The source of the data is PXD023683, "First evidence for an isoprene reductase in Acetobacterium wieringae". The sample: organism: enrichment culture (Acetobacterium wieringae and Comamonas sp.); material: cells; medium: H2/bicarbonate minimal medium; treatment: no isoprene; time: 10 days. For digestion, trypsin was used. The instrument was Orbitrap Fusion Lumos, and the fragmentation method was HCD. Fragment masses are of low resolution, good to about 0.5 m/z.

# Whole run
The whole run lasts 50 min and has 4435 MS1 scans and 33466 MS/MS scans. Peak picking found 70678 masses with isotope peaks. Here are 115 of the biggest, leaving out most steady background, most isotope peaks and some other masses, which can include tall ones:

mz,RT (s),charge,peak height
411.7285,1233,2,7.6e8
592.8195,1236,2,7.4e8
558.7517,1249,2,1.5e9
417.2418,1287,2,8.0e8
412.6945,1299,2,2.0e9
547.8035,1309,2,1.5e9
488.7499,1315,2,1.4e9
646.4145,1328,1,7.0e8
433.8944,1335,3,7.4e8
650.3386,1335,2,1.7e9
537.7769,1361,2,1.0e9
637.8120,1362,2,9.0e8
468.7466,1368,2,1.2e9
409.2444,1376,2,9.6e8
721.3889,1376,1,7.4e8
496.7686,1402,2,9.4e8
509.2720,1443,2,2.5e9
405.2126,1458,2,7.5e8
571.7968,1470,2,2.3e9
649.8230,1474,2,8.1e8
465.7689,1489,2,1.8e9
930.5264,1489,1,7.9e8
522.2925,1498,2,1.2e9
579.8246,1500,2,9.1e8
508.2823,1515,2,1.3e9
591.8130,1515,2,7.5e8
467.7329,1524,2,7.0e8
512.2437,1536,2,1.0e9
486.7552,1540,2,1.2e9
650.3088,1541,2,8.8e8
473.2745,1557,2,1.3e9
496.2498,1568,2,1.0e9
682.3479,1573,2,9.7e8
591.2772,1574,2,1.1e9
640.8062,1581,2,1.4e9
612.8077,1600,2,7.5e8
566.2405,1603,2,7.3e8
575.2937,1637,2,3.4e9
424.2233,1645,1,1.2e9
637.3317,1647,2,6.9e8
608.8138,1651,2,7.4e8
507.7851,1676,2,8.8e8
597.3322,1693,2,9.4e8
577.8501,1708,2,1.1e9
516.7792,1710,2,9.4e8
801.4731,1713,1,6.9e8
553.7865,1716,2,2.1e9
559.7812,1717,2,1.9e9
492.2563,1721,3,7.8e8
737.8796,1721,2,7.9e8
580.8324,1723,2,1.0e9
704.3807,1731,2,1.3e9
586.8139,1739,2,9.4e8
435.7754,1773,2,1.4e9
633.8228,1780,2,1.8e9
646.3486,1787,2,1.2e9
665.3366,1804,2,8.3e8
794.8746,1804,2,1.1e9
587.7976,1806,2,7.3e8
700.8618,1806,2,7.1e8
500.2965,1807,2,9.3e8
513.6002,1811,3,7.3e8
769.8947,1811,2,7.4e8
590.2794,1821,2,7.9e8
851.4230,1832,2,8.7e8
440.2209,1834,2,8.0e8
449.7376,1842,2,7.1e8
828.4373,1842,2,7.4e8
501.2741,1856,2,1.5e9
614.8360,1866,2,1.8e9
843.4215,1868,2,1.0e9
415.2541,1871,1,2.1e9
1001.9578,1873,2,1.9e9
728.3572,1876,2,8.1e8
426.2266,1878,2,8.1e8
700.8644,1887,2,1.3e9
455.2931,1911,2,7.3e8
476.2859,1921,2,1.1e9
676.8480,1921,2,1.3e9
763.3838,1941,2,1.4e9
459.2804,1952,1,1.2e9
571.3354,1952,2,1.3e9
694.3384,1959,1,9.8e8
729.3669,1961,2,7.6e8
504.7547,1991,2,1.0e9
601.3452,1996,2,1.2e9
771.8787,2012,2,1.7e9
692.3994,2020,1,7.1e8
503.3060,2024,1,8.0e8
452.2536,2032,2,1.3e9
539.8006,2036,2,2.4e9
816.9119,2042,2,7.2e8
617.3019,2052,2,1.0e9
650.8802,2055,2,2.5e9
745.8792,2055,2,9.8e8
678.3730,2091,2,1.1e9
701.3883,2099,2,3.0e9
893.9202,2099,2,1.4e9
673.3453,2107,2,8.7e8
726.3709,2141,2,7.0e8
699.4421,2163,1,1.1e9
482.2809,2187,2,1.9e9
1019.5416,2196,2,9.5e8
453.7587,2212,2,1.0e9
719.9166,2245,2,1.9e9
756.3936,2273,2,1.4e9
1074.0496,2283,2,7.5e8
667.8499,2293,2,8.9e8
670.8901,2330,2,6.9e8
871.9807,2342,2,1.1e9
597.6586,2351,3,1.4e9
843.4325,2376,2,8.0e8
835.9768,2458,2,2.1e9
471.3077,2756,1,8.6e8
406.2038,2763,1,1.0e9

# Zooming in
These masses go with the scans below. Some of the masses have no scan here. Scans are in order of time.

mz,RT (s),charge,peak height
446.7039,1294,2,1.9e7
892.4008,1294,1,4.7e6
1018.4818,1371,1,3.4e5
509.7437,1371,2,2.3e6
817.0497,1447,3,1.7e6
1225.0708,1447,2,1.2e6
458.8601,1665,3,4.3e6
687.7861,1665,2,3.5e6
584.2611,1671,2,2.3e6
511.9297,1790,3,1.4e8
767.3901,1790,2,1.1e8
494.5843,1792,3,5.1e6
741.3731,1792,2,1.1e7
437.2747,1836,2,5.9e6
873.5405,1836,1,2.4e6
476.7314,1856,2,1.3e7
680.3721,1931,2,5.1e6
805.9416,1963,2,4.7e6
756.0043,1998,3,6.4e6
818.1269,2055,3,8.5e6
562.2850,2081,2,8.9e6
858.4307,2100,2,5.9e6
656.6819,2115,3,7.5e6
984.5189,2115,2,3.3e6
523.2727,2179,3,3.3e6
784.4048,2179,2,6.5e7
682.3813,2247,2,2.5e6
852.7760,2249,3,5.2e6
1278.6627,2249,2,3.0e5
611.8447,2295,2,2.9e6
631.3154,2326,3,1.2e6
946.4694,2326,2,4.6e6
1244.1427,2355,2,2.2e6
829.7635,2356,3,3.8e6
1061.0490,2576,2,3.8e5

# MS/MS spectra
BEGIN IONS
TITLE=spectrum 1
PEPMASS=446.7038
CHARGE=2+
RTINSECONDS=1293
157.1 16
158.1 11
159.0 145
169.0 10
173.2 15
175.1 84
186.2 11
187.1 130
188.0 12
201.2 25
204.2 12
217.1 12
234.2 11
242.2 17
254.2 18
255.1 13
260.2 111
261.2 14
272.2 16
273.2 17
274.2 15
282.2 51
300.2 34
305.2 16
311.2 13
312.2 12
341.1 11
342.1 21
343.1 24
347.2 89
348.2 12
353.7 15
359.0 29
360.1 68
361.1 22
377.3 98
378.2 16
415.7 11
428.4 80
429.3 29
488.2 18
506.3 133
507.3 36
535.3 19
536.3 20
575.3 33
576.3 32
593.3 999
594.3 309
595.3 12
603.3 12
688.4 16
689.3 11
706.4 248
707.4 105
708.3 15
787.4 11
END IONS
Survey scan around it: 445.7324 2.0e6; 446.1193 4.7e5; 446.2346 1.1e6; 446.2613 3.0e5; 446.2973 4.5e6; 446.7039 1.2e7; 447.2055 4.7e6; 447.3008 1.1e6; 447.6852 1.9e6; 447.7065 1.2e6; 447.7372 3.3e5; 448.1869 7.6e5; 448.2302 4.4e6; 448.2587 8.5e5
Proposed peptide: DAISESDR 99%
Annotated peaks: y1 = 175.1, y3 = 377.3, y4 = 506.3, y5 = 593.3, y6 = 706.4, b2 = 187.1, b3 = 300.2, y3-NH3 = 360.1, b3-H2O = 282.2, a2 = 159.0, y3-NH3 isotope = 361.1, y3 isotope = 378.2, y4 isotope = 507.3, y5 isotope = 594.3, y6 isotope = 707.4

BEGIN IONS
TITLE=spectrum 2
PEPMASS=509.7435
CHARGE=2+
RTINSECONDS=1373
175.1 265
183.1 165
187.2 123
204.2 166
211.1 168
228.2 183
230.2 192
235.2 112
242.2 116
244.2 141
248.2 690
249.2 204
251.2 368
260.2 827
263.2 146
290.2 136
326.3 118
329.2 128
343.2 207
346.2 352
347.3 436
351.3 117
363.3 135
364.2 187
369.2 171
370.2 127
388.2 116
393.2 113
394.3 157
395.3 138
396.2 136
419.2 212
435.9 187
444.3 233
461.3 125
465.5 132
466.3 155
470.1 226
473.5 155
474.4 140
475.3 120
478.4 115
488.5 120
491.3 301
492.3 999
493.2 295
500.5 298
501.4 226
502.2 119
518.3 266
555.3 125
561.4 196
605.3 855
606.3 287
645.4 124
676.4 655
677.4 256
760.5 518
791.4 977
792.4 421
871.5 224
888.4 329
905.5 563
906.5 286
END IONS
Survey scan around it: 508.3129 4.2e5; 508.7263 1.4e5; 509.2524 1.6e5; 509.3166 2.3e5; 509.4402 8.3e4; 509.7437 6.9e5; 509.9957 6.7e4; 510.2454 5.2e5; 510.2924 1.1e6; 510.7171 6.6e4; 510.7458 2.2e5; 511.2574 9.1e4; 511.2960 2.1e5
Proposed peptide: LNDASVEDR 99%
Annotated peaks: y1 = 175.1, y2 = 290.2, y3 = 419.2, y4 = 518.3, y5 = 605.3, y6 = 676.4, y7 = 791.4, y8 = 905.5, b2 = 228.2, b3 = 343.2, b2-NH3 = 211.1, b3-NH3 = 326.3, y5 isotope = 606.3, y6 isotope = 677.4, y7 isotope = 792.4, y8 isotope = 906.5

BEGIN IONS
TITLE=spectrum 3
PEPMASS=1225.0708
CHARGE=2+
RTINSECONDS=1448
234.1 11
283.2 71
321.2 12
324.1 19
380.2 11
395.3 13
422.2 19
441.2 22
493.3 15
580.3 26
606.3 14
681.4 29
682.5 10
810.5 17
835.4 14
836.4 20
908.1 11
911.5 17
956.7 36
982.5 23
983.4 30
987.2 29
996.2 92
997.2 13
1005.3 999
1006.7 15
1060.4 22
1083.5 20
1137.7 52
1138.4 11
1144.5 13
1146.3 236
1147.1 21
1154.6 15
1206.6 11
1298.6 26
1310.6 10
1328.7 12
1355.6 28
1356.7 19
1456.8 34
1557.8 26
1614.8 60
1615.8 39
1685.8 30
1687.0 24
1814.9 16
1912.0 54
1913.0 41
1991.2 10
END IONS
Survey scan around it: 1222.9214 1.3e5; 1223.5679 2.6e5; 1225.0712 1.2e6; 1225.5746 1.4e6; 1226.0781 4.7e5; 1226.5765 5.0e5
Proposed peptide: ASPGQPPEAGTTGGSATATETSATSSK 99%
Annotated peaks: y3 = 321.2, y4 = 422.2, y5 = 493.3, y6 = 580.3, y7 = 681.4, y8 = 810.5, y9 = 911.5, y10 = 982.5, y11 = 1083.5, y12 = 1154.6, y14 = 1298.6, y15 = 1355.6, y16 = 1456.8, y17 = 1557.8, y18 = 1614.8, y19 = 1685.8, y21 = 1912.0, y21 2+ = 956.7, y22 2+ = 1005.3, y25 2+ = 1146.3, b5 = 441.2, b9 = 835.4, y22-H2O 2+ = 996.2, y7 isotope = 682.5, y15 isotope = 1356.7, y18 isotope = 1615.8, y19 isotope = 1687.0, y21 isotope = 1913.0

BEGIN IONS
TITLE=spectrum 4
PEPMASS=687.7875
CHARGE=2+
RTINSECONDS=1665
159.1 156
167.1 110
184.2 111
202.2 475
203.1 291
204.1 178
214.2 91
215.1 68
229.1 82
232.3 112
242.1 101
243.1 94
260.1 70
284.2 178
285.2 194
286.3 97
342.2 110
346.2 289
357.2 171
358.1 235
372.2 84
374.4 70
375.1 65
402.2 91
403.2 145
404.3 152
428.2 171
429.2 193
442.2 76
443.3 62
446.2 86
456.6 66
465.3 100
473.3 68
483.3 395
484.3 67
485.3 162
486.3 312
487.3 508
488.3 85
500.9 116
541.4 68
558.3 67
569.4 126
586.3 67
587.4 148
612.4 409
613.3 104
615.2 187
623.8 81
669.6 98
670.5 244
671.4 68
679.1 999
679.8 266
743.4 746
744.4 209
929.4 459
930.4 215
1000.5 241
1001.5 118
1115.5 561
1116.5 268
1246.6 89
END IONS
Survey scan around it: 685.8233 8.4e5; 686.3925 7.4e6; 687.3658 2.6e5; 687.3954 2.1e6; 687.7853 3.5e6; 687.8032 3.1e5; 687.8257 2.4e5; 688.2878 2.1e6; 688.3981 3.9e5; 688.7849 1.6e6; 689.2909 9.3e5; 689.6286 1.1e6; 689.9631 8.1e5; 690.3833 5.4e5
Proposed peptide: QMDAWMEHGGGR 99%
Annotated peaks: y4 = 346.2, y5 = 483.3, y6 = 612.4, y7 = 743.4, y7 2+ = 372.2, y8 = 929.4, y9 = 1000.5, y9 2+ = 500.9, y10 = 1115.5, y10 2+ = 558.3, y11 = 1246.6, y11 2+ = 623.8, b2 = 260.1, b3 = 375.1, b4 = 446.2, y2-H2O = 214.2, b2-H2O = 242.1, b3-H2O = 357.2, b3-NH3 = 358.1, b4-H2O = 428.2, b4-NH3 = 429.2, b5-NH3 = 615.2, y2 or a2 = 232.3, y5-H2O or y8 2+ = 465.3, prec-H2O 2+ = 679.1, immonium W = 159.1, y5 isotope = 484.3, y6 isotope = 613.3, y7 isotope = 744.4, y8 isotope = 930.4, y9 isotope = 1001.5, y10 isotope = 1116.5

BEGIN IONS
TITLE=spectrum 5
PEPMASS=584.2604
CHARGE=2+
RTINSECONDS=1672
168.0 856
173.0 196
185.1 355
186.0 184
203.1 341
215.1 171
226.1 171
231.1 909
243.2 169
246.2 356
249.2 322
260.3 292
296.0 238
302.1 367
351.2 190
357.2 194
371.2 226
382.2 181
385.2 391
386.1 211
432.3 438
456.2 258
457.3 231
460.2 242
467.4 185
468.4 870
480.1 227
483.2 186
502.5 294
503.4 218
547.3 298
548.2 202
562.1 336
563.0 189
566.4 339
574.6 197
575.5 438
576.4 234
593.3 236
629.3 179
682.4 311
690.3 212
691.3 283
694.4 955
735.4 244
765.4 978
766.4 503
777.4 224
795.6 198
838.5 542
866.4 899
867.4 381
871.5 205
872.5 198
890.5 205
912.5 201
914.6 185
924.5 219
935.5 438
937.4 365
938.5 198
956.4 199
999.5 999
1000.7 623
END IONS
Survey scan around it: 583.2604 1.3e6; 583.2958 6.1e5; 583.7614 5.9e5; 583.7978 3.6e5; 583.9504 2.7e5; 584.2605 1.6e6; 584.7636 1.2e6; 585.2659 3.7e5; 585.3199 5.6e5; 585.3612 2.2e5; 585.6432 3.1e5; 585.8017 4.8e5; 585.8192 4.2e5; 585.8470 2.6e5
Proposed peptide: DDATAFN(deam)GEVK 98%
Annotated peaks: y2 = 246.2, y4 = 432.3, y5 = 547.3, y6 = 694.4, y7 = 765.4, y8 = 866.4, y9 = 937.4, b2 = 231.1, b3 = 302.1, y3-H2O = 357.2, b4-H2O = 385.2, b5-H2O = 456.2, a2 = 203.1, a6 = 593.3, prec-H2O 2+ = 575.5, y7 isotope = 766.4, y8 isotope = 867.4, y9 isotope = 938.5

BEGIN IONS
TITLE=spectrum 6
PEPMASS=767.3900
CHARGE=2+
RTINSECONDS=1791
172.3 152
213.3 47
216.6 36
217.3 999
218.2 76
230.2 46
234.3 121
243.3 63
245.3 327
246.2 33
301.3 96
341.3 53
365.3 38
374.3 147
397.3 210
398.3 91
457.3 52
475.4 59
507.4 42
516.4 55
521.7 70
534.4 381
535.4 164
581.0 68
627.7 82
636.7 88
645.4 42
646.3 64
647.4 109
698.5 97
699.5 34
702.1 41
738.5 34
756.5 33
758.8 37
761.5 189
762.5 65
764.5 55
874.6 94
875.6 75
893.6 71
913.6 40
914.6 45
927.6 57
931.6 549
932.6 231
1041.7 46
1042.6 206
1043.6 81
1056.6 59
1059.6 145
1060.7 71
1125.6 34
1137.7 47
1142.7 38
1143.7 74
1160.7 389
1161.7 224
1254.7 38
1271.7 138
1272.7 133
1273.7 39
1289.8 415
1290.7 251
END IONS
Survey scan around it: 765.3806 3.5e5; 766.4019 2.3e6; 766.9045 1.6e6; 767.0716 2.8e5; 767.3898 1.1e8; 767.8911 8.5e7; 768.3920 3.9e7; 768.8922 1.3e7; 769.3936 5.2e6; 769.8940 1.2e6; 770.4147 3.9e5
Proposed peptide: MIETQGLNIHYSK 99%
Annotated peaks: y2 = 234.3, y3 = 397.3, y4 = 534.4, y5 = 647.4, y6 = 761.5, y7 = 874.6, y8 = 931.6, y9 = 1059.6, y10 = 1160.7, y10 2+ = 581.0, y11 = 1289.8, y11 2+ = 645.4, y12 2+ = 702.1, b2 = 245.3, b3 = 374.3, b4 = 475.4, b10 = 1137.7, y4-H2O = 516.4, y8-H2O = 913.6, y8-NH3 = 914.6, y9-H2O = 1041.7, y9-NH3 = 1042.6, y10-H2O = 1142.7, y10-NH3 = 1143.7, y11-H2O = 1271.7, b4-H2O = 457.3, b7-NH3 = 756.5, a2 = 217.3, y4 isotope = 535.4, y6 isotope = 762.5, y8 isotope = 932.6, y9-NH3 isotope = 1043.6, y9 isotope = 1060.7, y10 isotope = 1161.7, y11-H2O isotope = 1272.7, y11 isotope = 1290.7

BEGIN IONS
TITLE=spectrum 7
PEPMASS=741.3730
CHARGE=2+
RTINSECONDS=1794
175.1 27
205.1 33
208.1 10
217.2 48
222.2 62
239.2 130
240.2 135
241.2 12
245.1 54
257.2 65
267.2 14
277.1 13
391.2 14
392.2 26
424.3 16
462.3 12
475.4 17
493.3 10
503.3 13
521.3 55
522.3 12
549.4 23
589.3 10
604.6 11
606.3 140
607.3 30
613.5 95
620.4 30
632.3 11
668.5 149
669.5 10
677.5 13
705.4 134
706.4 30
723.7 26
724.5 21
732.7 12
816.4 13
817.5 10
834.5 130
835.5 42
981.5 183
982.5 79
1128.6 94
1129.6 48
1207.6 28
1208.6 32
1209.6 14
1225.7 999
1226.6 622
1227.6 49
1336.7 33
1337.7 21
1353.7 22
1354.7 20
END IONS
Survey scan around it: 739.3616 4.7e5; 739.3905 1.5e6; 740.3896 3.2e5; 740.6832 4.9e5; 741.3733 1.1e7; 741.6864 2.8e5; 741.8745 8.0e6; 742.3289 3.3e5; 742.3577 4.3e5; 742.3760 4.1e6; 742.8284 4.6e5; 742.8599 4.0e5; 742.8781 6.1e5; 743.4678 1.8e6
Proposed peptide: KQPFFEVGSASER 99%
Annotated peaks: y1 = 175.1, y3 = 391.2, y4 = 462.3, y5 = 549.4, y6 = 606.3, y7 = 705.4, y8 = 834.5, y9 = 981.5, y10 = 1128.6, y11 = 1225.7, y11 2+ = 613.5, y12 = 1353.7, b2 = 257.2, y8-H2O = 816.4, y11-H2O = 1207.6, y11-NH3 = 1208.6, y12-NH3 = 1336.7, y12-H2O 2+ = 668.5, b2-H2O = 239.2, b2-NH3 = 240.2, a5 = 620.4, y6 isotope = 607.3, y7 isotope = 706.4, y8 isotope = 835.5, y9 isotope = 982.5, y10 isotope = 1129.6, y11-NH3 isotope = 1209.6, y11 isotope = 1226.6, y12-NH3 isotope = 1337.7, y12 isotope = 1354.7

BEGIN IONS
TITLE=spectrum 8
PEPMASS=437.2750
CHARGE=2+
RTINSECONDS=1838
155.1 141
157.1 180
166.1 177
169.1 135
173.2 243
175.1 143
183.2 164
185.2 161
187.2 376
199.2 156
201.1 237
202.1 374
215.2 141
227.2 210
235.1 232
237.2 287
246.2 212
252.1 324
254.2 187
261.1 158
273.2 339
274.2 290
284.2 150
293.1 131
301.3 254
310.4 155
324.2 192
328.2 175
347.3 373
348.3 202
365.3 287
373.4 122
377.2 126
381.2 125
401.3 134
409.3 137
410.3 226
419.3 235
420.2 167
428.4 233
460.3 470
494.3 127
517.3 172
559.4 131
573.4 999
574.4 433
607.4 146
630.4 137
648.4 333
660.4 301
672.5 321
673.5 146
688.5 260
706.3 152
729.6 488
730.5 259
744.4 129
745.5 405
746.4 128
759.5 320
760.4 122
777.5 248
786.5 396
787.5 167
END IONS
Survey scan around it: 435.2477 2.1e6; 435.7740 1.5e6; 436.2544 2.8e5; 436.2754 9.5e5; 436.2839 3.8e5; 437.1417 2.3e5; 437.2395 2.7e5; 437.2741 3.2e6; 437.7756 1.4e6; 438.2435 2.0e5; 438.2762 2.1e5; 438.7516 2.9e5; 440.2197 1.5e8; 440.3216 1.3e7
Proposed peptide: SGGVLLTVK 90%
Annotated peaks: y2 = 246.2, y3 = 347.3, y4 = 460.3, y5 = 573.4, y6 = 672.5, y7 = 729.6, y7 2+ = 365.3, y8 = 786.5, b3 = 202.1, prec-H2O 2+ = 428.4, y5 isotope = 574.4, y6 isotope = 673.5, y7 isotope = 730.5, y8 isotope = 787.5

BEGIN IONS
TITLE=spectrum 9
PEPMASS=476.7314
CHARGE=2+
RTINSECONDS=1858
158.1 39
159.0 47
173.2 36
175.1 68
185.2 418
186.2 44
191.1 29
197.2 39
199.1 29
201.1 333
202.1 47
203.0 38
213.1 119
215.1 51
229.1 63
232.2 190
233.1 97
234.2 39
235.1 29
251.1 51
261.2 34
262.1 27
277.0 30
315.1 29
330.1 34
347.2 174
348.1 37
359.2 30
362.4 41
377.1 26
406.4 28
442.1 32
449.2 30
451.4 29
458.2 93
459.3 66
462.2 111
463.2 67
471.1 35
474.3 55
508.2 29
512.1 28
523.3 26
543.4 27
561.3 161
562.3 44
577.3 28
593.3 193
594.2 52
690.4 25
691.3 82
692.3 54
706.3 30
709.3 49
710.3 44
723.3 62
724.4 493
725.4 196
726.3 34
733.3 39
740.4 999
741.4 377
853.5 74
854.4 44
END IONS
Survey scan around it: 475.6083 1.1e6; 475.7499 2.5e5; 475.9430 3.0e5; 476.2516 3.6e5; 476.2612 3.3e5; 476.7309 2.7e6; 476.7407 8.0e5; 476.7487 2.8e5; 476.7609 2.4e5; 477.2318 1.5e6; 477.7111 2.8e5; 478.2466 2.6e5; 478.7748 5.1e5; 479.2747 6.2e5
Proposed peptide: VIFMDDGR 98%
Annotated peaks: y1 = 175.1, y2 = 232.2, y3 = 347.2, y4 = 462.2, y5 = 593.3, y6 = 740.4, y7 = 853.5, b2 = 213.1, y1-NH3 = 158.1, y2-NH3 = 215.1, y6-NH3 = 723.3, a2 = 185.2, y5 isotope = 594.2, y6 isotope = 741.4, y7 isotope = 854.4

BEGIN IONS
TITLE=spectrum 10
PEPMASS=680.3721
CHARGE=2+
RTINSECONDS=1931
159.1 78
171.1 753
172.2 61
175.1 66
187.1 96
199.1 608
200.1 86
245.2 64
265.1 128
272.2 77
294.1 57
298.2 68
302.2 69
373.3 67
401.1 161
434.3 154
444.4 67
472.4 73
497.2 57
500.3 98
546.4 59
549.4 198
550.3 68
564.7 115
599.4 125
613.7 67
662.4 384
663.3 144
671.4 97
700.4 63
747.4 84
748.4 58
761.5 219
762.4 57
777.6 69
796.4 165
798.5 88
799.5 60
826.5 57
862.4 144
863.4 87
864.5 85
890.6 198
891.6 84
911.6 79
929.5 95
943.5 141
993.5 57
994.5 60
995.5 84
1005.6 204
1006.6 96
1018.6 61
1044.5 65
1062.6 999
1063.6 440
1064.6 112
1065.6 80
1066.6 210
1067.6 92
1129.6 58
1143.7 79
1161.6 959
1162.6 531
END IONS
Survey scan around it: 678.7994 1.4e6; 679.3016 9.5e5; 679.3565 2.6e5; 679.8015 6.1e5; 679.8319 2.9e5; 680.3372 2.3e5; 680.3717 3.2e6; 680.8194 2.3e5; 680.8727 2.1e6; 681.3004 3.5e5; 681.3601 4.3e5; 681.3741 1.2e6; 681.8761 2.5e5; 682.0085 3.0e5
Proposed peptide: VVVGDEVLDTSVK 99%
Annotated peaks: y4 = 434.3, y5 = 549.4, y6 = 662.4, y7 = 761.5, y8 = 890.6, y9 = 1005.6, y10 = 1062.6, y11 = 1161.6, b2 = 199.1, b3 = 298.2, b6 = 599.4, y10-H2O = 1044.5, y11-H2O = 1143.7, a2 = 171.1, prec-H2O 2+ = 671.4, y5 isotope = 550.3, y6 isotope = 663.3, y7 isotope = 762.4, y8 isotope = 891.6, y9 isotope = 1006.6, y10 isotope = 1063.6, y11 isotope = 1162.6

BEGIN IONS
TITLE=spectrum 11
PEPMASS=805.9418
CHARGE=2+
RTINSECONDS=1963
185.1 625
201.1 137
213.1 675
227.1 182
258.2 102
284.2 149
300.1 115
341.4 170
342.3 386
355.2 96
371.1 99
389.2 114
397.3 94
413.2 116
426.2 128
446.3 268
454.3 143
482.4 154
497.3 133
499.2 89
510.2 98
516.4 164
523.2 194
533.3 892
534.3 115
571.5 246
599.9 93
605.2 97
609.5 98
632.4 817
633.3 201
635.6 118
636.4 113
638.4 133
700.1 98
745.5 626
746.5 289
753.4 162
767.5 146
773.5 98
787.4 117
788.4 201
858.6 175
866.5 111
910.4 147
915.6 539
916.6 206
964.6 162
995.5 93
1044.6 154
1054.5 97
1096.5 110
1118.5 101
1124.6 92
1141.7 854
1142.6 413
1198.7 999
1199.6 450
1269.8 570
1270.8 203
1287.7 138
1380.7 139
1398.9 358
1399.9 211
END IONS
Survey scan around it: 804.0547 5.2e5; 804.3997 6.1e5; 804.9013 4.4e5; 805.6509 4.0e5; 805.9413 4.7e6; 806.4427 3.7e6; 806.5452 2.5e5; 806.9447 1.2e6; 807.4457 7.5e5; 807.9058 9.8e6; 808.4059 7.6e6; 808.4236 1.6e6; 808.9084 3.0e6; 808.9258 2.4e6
Proposed peptide: IVEAGPEGLIVSGNQK 99%
Annotated peaks: y3 = 389.2, y4 = 446.3, y5 = 533.3, y6 = 632.4, y7 = 745.5, y8 = 858.6, y9 = 915.6, y10 = 1044.6, y11 = 1141.7, y11 2+ = 571.5, y12 = 1198.7, y12 2+ = 599.9, y13 = 1269.8, y13 2+ = 635.6, y14 = 1398.9, y14 2+ = 700.1, b2 = 213.1, b3 = 342.3, b4 = 413.2, b8 = 753.4, b9 = 866.5, y2-NH3 = 258.2, y5-NH3 = 516.4, y11-NH3 = 1124.6, a2 = 185.1, y5 isotope = 534.3, y6 isotope = 633.3, y7 isotope = 746.5, y9 isotope = 916.6, y11 isotope = 1142.6, y12 isotope = 1199.6, y13 isotope = 1270.8, y14 isotope = 1399.9

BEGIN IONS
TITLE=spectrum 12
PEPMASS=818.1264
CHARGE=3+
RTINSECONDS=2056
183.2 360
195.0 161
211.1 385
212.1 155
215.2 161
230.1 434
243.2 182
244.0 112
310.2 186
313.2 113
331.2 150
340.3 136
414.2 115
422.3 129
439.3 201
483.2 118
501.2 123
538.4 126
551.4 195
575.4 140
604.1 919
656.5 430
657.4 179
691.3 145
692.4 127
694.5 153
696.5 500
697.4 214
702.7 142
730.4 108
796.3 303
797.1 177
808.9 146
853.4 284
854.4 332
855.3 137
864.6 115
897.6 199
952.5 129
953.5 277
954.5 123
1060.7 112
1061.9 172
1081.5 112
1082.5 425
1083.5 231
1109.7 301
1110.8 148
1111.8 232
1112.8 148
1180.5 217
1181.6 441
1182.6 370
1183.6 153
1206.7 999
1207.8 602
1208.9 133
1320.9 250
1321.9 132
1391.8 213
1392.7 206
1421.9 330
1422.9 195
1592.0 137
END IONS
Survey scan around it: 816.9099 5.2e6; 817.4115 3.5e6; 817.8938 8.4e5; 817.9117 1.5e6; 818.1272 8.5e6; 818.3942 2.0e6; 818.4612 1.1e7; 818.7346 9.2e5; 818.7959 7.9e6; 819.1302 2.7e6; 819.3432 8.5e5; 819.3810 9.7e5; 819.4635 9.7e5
Proposed peptide: TQTLSQTVAVTN(deam)PPDLKPLTVVK isolated at M+1 60%; else TQTLSQ(deam)TVAVTNPPDLKPLTVVK isolated at M+1 25%; else TQTLSQTVAVTNPPDLKPLTVVK isolated at M+2 5%
Annotated peaks for the first candidate: y6 = 656.5, y8 = 897.6, y10 = 1109.7, y11 = 1206.7, y11 2+ = 604.1, y21 2+ = 1111.8, b2 = 230.1, b3 = 331.2, b3-H2O = 313.2, y6 isotope = 657.4, y10 isotope = 1110.8, y11 isotope = 1207.8

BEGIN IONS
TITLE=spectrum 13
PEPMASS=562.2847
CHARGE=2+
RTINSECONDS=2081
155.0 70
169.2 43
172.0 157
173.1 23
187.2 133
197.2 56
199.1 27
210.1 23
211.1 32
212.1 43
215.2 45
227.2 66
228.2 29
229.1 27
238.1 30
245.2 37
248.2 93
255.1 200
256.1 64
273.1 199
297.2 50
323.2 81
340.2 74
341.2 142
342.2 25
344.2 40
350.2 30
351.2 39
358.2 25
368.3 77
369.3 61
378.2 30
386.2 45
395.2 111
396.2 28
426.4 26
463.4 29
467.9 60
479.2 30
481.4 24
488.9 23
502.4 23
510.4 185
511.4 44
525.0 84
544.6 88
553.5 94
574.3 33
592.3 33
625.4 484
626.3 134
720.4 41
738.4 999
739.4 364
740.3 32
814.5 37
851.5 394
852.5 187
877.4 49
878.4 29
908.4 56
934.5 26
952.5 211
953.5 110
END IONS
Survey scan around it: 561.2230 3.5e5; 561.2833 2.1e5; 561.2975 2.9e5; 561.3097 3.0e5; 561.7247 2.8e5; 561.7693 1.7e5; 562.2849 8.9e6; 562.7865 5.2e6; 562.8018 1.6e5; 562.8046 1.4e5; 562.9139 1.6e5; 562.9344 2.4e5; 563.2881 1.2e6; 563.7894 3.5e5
Proposed peptide: GNTLIDDFTK 99%
Annotated peaks: y2 = 248.2, y3 = 395.2, y4 = 510.4, y5 = 625.4, y6 = 738.4, y7 = 851.5, y8 = 952.5, b2 = 172.0, b3 = 273.1, b4 = 386.2, y3-NH3 = 378.2, y6-H2O = 720.4, y8-H2O = 934.5, y9-H2O 2+ = 525.0, b2-NH3 = 155.0, b3-H2O = 255.1, b4-H2O = 368.3, b5-H2O = 481.4, a3 = 245.2, a4 = 358.2, prec-H2O 2+ = 553.5, y3 isotope = 396.2, y4 isotope = 511.4, y5 isotope = 626.3, y6 isotope = 739.4, y7 isotope = 852.5, y8 isotope = 953.5

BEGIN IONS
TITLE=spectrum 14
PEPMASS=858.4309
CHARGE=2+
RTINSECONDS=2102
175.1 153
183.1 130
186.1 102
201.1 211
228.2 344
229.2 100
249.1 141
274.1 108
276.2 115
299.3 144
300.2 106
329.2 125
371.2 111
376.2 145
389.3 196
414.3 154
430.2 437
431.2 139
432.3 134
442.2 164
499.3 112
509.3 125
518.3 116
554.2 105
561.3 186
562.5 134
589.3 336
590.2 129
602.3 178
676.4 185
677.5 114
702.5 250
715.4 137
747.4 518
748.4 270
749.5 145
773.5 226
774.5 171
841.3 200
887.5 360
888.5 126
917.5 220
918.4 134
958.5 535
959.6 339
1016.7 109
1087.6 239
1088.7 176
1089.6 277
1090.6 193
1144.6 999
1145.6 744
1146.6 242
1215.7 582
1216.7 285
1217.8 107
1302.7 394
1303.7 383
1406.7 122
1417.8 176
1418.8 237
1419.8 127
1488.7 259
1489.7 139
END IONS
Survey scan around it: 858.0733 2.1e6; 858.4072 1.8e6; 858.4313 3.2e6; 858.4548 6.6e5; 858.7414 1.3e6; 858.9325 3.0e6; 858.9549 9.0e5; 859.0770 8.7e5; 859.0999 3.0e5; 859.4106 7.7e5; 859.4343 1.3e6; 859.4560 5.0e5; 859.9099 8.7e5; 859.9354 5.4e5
Proposed peptide: LNADSAGEANALAELTR 99%
Annotated peaks: y1 = 175.1, y2 = 276.2, y3 = 389.3, y4 = 518.3, y5 = 589.3, y6 = 702.5, y7 = 773.5, y8 = 887.5, y9 = 958.5, y10 = 1087.6, y11 = 1144.6, y12 = 1215.7, y13 = 1302.7, y14 = 1417.8, y15 = 1488.7, b2 = 228.2, b3 = 299.3, b4 = 414.3, b6-H2O = 554.2, y5 isotope = 590.2, y8 isotope = 888.5, y9 isotope = 959.6, y10 isotope = 1088.7, y11 isotope = 1145.6, y12 isotope = 1216.7, y13 isotope = 1303.7, y15 isotope = 1489.7

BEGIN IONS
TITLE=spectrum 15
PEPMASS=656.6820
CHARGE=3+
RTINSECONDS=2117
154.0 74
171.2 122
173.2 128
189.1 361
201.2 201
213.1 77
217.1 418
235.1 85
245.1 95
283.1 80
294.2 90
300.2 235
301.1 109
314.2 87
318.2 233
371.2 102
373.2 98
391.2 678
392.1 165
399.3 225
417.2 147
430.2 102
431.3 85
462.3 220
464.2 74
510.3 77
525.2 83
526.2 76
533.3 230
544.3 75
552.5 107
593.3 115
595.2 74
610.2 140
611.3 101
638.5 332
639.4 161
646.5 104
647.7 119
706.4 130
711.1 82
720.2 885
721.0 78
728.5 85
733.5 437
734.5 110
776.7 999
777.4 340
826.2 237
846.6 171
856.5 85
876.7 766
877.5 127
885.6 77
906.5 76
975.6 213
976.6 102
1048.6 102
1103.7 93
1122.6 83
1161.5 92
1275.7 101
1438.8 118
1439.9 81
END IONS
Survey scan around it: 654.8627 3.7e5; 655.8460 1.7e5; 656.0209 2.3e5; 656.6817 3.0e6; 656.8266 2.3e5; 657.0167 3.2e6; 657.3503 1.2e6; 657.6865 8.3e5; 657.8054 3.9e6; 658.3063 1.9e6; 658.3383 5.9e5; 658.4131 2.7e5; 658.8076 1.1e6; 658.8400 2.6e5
Proposed peptide: SETVIYGDKEISLAAPFK 99%
Annotated peaks: y2 = 294.2, y3 = 391.2, y4 = 462.3, y5 = 533.3, y6 = 646.5, y7 = 733.5, y8 = 846.6, y9 = 975.6, y10 = 1103.7, y10 2+ = 552.5, y11 2+ = 610.2, y12 = 1275.7, y12 2+ = 638.5, y13 = 1438.8, y13 2+ = 720.2, y14 2+ = 776.7, y15 2+ = 826.2, y16 2+ = 876.7, b2 = 217.1, b3 = 318.2, b4 = 417.2, b10 = 1122.6, y3-H2O = 373.2, y13-H2O 2+ = 711.1, b3-H2O = 300.2, a2 = 189.1, y3 isotope = 392.1, y7 isotope = 734.5, y9 isotope = 976.6, y13 isotope = 1439.9

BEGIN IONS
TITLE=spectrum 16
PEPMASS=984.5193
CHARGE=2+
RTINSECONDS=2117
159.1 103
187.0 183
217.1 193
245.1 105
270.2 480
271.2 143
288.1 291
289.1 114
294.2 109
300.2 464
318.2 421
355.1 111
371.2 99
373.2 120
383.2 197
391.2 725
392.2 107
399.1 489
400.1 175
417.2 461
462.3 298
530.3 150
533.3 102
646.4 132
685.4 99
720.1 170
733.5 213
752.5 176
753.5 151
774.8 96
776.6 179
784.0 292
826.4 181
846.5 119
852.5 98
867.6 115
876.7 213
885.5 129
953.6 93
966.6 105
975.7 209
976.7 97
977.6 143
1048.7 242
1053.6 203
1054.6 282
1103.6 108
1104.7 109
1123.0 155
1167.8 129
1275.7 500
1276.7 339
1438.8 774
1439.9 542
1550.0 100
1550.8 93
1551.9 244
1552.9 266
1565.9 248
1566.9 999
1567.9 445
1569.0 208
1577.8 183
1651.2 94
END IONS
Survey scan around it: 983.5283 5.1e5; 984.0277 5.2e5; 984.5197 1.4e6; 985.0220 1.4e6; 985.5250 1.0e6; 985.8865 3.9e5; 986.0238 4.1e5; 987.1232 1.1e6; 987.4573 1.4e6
Same neutral mass as scan 15, in a different charge state and at about the same time. Recurring here: that scan's y7, y8, y10, y12, y13, y13 2+, y14 2+ and y16 2+.
Proposed peptide: SETVIYGDKEISLAAPFK 99%
Annotated peaks: y2 = 294.2, y3 = 391.2, y4 = 462.3, y5 = 533.3, y6 = 646.4, y7 = 733.5, y8 = 846.5, y10 = 1103.6, y12 = 1275.7, y13 = 1438.8, y13 2+ = 720.1, y14 = 1551.9, y14 2+ = 776.6, y16 2+ = 876.7, b2 = 217.1, b3 = 318.2, b4 = 417.2, b5 = 530.3, b15 = 1577.8, y3-H2O = 373.2, y16-H2O 2+ = 867.6, b3-H2O = 300.2, b4-H2O = 399.1, y3 isotope = 392.2, b4-H2O isotope = 400.1, y12 isotope = 1276.7, y13 isotope = 1439.9, y14 isotope = 1552.9

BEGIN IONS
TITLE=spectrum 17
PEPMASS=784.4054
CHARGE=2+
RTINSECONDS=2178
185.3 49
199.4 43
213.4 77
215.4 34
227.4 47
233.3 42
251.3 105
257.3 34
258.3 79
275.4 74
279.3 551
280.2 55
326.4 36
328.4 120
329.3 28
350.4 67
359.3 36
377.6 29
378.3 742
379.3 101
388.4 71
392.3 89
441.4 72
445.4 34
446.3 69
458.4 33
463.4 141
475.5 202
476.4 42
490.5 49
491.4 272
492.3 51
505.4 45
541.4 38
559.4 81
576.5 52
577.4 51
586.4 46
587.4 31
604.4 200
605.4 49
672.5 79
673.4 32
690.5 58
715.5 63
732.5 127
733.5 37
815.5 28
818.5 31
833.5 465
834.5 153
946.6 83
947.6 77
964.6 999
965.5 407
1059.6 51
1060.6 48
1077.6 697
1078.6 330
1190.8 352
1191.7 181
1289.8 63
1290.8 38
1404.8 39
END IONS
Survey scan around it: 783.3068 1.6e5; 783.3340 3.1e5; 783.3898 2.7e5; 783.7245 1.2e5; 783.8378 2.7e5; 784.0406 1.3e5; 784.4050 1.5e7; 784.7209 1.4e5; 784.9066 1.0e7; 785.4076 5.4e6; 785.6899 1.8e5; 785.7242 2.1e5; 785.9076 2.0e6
Proposed peptide: YDVLIMTQESLQK 99%
Annotated peaks: y2 = 275.4, y3 = 388.4, y4 = 475.5, y6 = 732.5, y7 = 833.5, y8 = 964.6, y9 = 1077.6, y10 = 1190.8, y11 = 1289.8, b2 = 279.3, b3 = 378.3, b4 = 491.4, y2-H2O = 257.3, y2-NH3 = 258.3, y4-NH3 = 458.4, y6-NH3 = 715.5, y7-H2O = 815.5, y9-H2O = 1059.6, b7-H2O = 818.5, a2 = 251.3, a3 = 350.4, a4 = 463.4, a5 = 576.5, y5 or b5 = 604.4, b8-H2O or y8-H2O = 946.6, b3 isotope = 379.3, y4 isotope = 476.4, b4 isotope = 492.3, y6 isotope = 733.5, y7 isotope = 834.5, y8 isotope = 965.5, y9 isotope = 1078.6, y10 isotope = 1191.7, y11 isotope = 1290.8

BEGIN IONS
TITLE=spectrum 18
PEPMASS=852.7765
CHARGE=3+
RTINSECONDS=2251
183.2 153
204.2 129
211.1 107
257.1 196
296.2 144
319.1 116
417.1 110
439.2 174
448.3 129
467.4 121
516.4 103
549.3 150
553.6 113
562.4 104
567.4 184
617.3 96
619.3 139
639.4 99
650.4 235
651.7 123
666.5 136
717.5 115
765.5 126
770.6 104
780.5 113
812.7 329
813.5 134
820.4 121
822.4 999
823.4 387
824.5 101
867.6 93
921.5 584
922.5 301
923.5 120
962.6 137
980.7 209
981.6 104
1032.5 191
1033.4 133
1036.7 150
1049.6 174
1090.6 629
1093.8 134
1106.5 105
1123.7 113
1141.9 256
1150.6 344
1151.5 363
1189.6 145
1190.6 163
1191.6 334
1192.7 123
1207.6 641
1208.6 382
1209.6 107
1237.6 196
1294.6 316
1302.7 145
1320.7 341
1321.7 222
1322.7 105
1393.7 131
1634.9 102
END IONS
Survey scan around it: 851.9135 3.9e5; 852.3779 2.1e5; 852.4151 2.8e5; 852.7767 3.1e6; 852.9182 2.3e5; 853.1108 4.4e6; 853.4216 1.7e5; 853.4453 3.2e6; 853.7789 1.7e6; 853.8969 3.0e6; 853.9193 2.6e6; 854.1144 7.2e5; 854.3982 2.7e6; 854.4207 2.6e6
Proposed peptide: GAQPIIDKVNSILGTQVGDTTEDGK 99%
Annotated peaks: y2 = 204.2, y3 = 319.1, y4 = 448.3, y5 = 549.3, y6 = 650.4, y7 = 765.5, y8 = 822.4, y9 = 921.5, y10 = 1049.6, y11 = 1150.6, y12 = 1207.6, y13 = 1320.7, y14 2+ = 717.5, y16 = 1634.9, y17 2+ = 867.6, b3 = 257.1, b5 = 467.4, b11 = 1123.7, b12 2+ = 619.3, y10-NH3 = 1032.5, y12-H2O = 1189.6, y12-NH3 = 1190.6, y13-H2O = 1302.7, b13-H2O 2+ = 666.5, b6-H2O or b11 2+ = 562.4, b10 or y20-H2O 2+ = 1036.7, y9 isotope = 922.5, y10-NH3 isotope = 1033.4, y12 isotope = 1208.6, y13 isotope = 1321.7

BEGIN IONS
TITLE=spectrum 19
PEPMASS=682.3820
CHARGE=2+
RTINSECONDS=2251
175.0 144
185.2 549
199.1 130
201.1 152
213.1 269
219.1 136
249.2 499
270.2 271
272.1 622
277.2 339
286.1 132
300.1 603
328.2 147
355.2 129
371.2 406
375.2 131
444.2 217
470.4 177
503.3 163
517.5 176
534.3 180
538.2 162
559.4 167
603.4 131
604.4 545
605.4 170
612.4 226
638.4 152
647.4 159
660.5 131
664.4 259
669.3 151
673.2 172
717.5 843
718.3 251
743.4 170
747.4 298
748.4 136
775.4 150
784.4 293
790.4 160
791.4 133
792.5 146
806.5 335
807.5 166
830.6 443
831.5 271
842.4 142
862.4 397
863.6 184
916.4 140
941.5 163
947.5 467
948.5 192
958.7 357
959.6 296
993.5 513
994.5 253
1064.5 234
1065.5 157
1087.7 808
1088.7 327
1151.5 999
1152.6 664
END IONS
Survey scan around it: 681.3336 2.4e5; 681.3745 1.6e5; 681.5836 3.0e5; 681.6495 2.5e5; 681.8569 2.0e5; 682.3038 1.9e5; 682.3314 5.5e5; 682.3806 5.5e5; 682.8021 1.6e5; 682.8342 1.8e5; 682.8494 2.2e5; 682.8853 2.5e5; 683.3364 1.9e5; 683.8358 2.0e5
Proposed peptide: YLEQIITQISR 99%
Annotated peaks: y1 = 175.0, y3 = 375.2, y4 = 503.3, y5 = 604.4, y6 = 717.5, y7 = 830.6, y8 = 958.7, y9 = 1087.7, b2 = 277.2, b4 = 534.3, b5 = 647.4, b6-NH3 = 743.4, a2 = 249.2, y5 isotope = 605.4, y6 isotope = 718.3, y7 isotope = 831.5, y9 isotope = 1088.7

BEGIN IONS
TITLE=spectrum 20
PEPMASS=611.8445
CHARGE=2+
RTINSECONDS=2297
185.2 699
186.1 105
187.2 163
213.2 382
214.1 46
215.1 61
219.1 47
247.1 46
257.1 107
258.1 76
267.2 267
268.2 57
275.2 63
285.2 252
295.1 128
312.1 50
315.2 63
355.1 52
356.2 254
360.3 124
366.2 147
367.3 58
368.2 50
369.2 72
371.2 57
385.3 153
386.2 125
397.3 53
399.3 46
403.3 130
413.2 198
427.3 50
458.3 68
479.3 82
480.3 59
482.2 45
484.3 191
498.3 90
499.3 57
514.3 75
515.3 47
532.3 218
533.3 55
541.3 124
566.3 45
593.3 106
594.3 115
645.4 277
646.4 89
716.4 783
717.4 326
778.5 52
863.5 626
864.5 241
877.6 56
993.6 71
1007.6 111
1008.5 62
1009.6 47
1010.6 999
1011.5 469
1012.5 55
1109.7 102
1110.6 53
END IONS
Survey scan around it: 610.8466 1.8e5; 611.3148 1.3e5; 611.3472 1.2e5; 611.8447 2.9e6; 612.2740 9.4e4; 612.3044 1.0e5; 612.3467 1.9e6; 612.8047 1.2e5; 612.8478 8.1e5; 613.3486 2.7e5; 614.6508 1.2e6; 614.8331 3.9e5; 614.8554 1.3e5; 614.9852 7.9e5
Proposed peptide: LVFFALEQQK 99%
Annotated peaks: y2 = 275.2, y3 = 403.3, y4 = 532.3, y5 = 645.4, y6 = 716.4, y7 = 863.5, y8 = 1010.6, y9 = 1109.7, b2 = 213.2, b3 = 360.3, y2-H2O = 257.1, y3-H2O = 385.3, y4-H2O = 514.3, y8-NH3 = 993.6, a2 = 185.2, a4 = 479.3, y4 isotope = 533.3, y5 isotope = 646.4, y6 isotope = 717.4, y7 isotope = 864.5, y8 isotope = 1011.5, y9 isotope = 1110.6

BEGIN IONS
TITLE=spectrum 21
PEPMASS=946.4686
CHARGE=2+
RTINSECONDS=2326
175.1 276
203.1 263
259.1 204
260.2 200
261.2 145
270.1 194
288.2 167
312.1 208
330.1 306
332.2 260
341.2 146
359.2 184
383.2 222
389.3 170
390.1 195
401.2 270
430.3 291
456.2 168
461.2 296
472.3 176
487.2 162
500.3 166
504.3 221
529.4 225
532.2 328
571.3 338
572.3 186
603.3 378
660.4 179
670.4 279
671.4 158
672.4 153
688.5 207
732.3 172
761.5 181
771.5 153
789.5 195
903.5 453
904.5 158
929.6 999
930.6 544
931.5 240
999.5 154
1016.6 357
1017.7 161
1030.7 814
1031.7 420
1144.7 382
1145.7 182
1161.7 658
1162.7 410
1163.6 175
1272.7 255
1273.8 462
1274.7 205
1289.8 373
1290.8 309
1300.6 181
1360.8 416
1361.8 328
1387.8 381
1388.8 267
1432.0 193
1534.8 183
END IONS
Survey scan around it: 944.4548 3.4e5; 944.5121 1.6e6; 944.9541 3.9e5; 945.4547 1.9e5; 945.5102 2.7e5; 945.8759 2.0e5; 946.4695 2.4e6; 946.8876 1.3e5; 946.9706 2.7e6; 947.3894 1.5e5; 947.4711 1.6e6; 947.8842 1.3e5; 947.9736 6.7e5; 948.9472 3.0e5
Proposed peptide: AMEEAAQMTPATMVAVLK 99%
Annotated peaks: y2 = 260.2, y3 = 359.2, y4 = 430.3, y5 = 529.4, y6 = 660.4, y7 = 761.5, y9 = 929.6, y10 = 1030.7, y11 = 1161.7, y12 = 1289.8, y13 = 1360.8, y14 = 1432.0, b2 = 203.1, b3 = 332.2, b4 = 461.2, b5 = 532.2, b6 = 603.3, y11-NH3 = 1144.7, y12-NH3 = 1272.7, a2 = 175.1, a5 = 504.3, y9 isotope = 930.6, y10 isotope = 1031.7, y11-NH3 isotope = 1145.7, y11 isotope = 1162.7, y12 isotope = 1290.8, y13 isotope = 1361.8

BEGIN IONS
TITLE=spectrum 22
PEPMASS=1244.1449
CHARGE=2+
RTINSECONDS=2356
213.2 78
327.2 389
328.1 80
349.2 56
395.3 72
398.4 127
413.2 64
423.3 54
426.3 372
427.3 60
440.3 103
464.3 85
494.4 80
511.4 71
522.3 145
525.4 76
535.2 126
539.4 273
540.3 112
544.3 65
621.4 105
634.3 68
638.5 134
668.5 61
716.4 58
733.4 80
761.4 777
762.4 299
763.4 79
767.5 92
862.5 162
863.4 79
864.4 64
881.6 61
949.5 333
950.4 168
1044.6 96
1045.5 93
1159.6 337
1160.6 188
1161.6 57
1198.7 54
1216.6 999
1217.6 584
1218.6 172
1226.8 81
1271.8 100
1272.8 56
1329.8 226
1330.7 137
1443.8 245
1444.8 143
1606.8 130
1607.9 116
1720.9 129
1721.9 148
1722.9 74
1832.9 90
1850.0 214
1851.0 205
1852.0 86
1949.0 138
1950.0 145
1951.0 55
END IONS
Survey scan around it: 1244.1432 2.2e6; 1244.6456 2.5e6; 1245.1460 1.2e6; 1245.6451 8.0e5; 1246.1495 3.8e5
Proposed peptide: VLNVLVENYNIGPISTPEADMAK 99%
Annotated peaks: y3 = 349.2, y4 = 464.3, y5 = 535.2, y7 = 761.4, y8 = 862.5, y9 = 949.5, y11 = 1159.6, y12 = 1216.6, y13 = 1329.8, y14 = 1443.8, y15 = 1606.8, y16 = 1720.9, y17 = 1850.0, y18 = 1949.0, b2 = 213.2, b3 = 327.2, b4 = 426.3, b5 = 539.4, b6 = 638.5, b7 = 767.5, b8 = 881.6, b9 = 1044.6, b11 = 1271.8, y12-H2O = 1198.7, y17-NH3 = 1832.9, b5-NH3 = 522.3, b6-NH3 = 621.4, a4 = 398.4, a5 = 511.4, b4 isotope = 427.3, b5 isotope = 540.3, y7 isotope = 762.4, y8 isotope = 863.4, y9 isotope = 950.4, y11 isotope = 1160.6, y12 isotope = 1217.6, b11 isotope = 1272.8, y13 isotope = 1330.7, y14 isotope = 1444.8, y15 isotope = 1607.9, y16 isotope = 1721.9, y17 isotope = 1851.0, y18 isotope = 1950.0

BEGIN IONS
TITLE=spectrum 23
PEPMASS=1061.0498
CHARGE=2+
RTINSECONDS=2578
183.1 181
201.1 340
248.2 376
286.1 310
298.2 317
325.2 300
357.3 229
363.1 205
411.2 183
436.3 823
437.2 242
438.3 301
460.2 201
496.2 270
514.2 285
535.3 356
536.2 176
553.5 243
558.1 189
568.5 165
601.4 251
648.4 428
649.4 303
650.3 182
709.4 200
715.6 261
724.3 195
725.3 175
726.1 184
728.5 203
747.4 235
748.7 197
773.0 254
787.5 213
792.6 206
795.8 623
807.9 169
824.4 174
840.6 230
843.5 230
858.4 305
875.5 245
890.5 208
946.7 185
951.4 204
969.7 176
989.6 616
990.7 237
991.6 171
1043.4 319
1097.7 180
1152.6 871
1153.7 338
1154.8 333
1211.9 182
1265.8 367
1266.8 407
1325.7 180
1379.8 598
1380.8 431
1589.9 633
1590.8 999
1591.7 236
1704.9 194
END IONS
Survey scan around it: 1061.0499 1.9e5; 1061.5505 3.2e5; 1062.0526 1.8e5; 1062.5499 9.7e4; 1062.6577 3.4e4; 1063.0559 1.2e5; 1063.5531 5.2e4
Proposed peptide: EVSTDPLNLYNQVLVGMTK 99%
Annotated peaks: y2 = 248.2, y4 = 436.3, y5 = 535.3, y6 = 648.4, y7 = 747.4, y8 = 875.5, y9 = 989.6, y10 = 1152.6, y11 = 1265.8, y12 = 1379.8, y14 = 1589.9, y14 2+ = 795.8, y15 = 1704.9, b3-H2O = 298.2, b5-H2O = 514.2, b7-H2O = 724.3, a2 = 201.1, a6 = 601.4, y4 isotope = 437.2, y9 isotope = 990.7, y10 isotope = 1153.7, y12 isotope = 1380.8

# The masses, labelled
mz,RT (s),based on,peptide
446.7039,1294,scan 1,DAISESDR
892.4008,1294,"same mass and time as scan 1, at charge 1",DAISESDR
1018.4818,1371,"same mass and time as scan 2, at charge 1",LNDASVEDR
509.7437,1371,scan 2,LNDASVEDR
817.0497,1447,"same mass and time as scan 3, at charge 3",ASPGQPPEAGTTGGSATATETSATSSK
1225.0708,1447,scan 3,ASPGQPPEAGTTGGSATATETSATSSK
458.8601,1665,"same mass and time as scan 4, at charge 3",QMDAWMEHGGGR
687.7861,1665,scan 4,QMDAWMEHGGGR
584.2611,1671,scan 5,DDATAFN(deam)GEVK
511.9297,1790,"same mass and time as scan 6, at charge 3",MIETQGLNIHYSK
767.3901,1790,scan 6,MIETQGLNIHYSK
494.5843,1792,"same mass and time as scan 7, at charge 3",KQPFFEVGSASER
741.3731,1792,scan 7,KQPFFEVGSASER
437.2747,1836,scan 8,SGGVLLTVK
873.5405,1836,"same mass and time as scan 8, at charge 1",SGGVLLTVK
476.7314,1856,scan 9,VIFMDDGR
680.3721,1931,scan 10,VVVGDEVLDTSVK
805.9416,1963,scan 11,IVEAGPEGLIVSGNQK
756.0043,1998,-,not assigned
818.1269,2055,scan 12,TQTLSQTVAVTN(deam)PPDLKPLTVVK isolated at M+1 (uncertain)
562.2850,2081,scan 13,GNTLIDDFTK
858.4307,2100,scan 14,LNADSAGEANALAELTR
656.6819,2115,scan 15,SETVIYGDKEISLAAPFK
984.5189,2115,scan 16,SETVIYGDKEISLAAPFK
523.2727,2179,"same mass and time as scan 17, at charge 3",YDVLIMTQESLQK
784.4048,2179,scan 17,YDVLIMTQESLQK
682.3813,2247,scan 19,YLEQIITQISR
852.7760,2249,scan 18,GAQPIIDKVNSILGTQVGDTTEDGK
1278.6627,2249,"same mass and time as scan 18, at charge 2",GAQPIIDKVNSILGTQVGDTTEDGK
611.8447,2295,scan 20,LVFFALEQQK
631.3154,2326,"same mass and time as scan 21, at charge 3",AMEEAAQMTPATMVAVLK
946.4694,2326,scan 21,AMEEAAQMTPATMVAVLK
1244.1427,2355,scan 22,VLNVLVENYNIGPISTPEADMAK
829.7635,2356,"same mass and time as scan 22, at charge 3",VLNVLVENYNIGPISTPEADMAK
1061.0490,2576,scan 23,EVSTDPLNLYNQVLVGMTK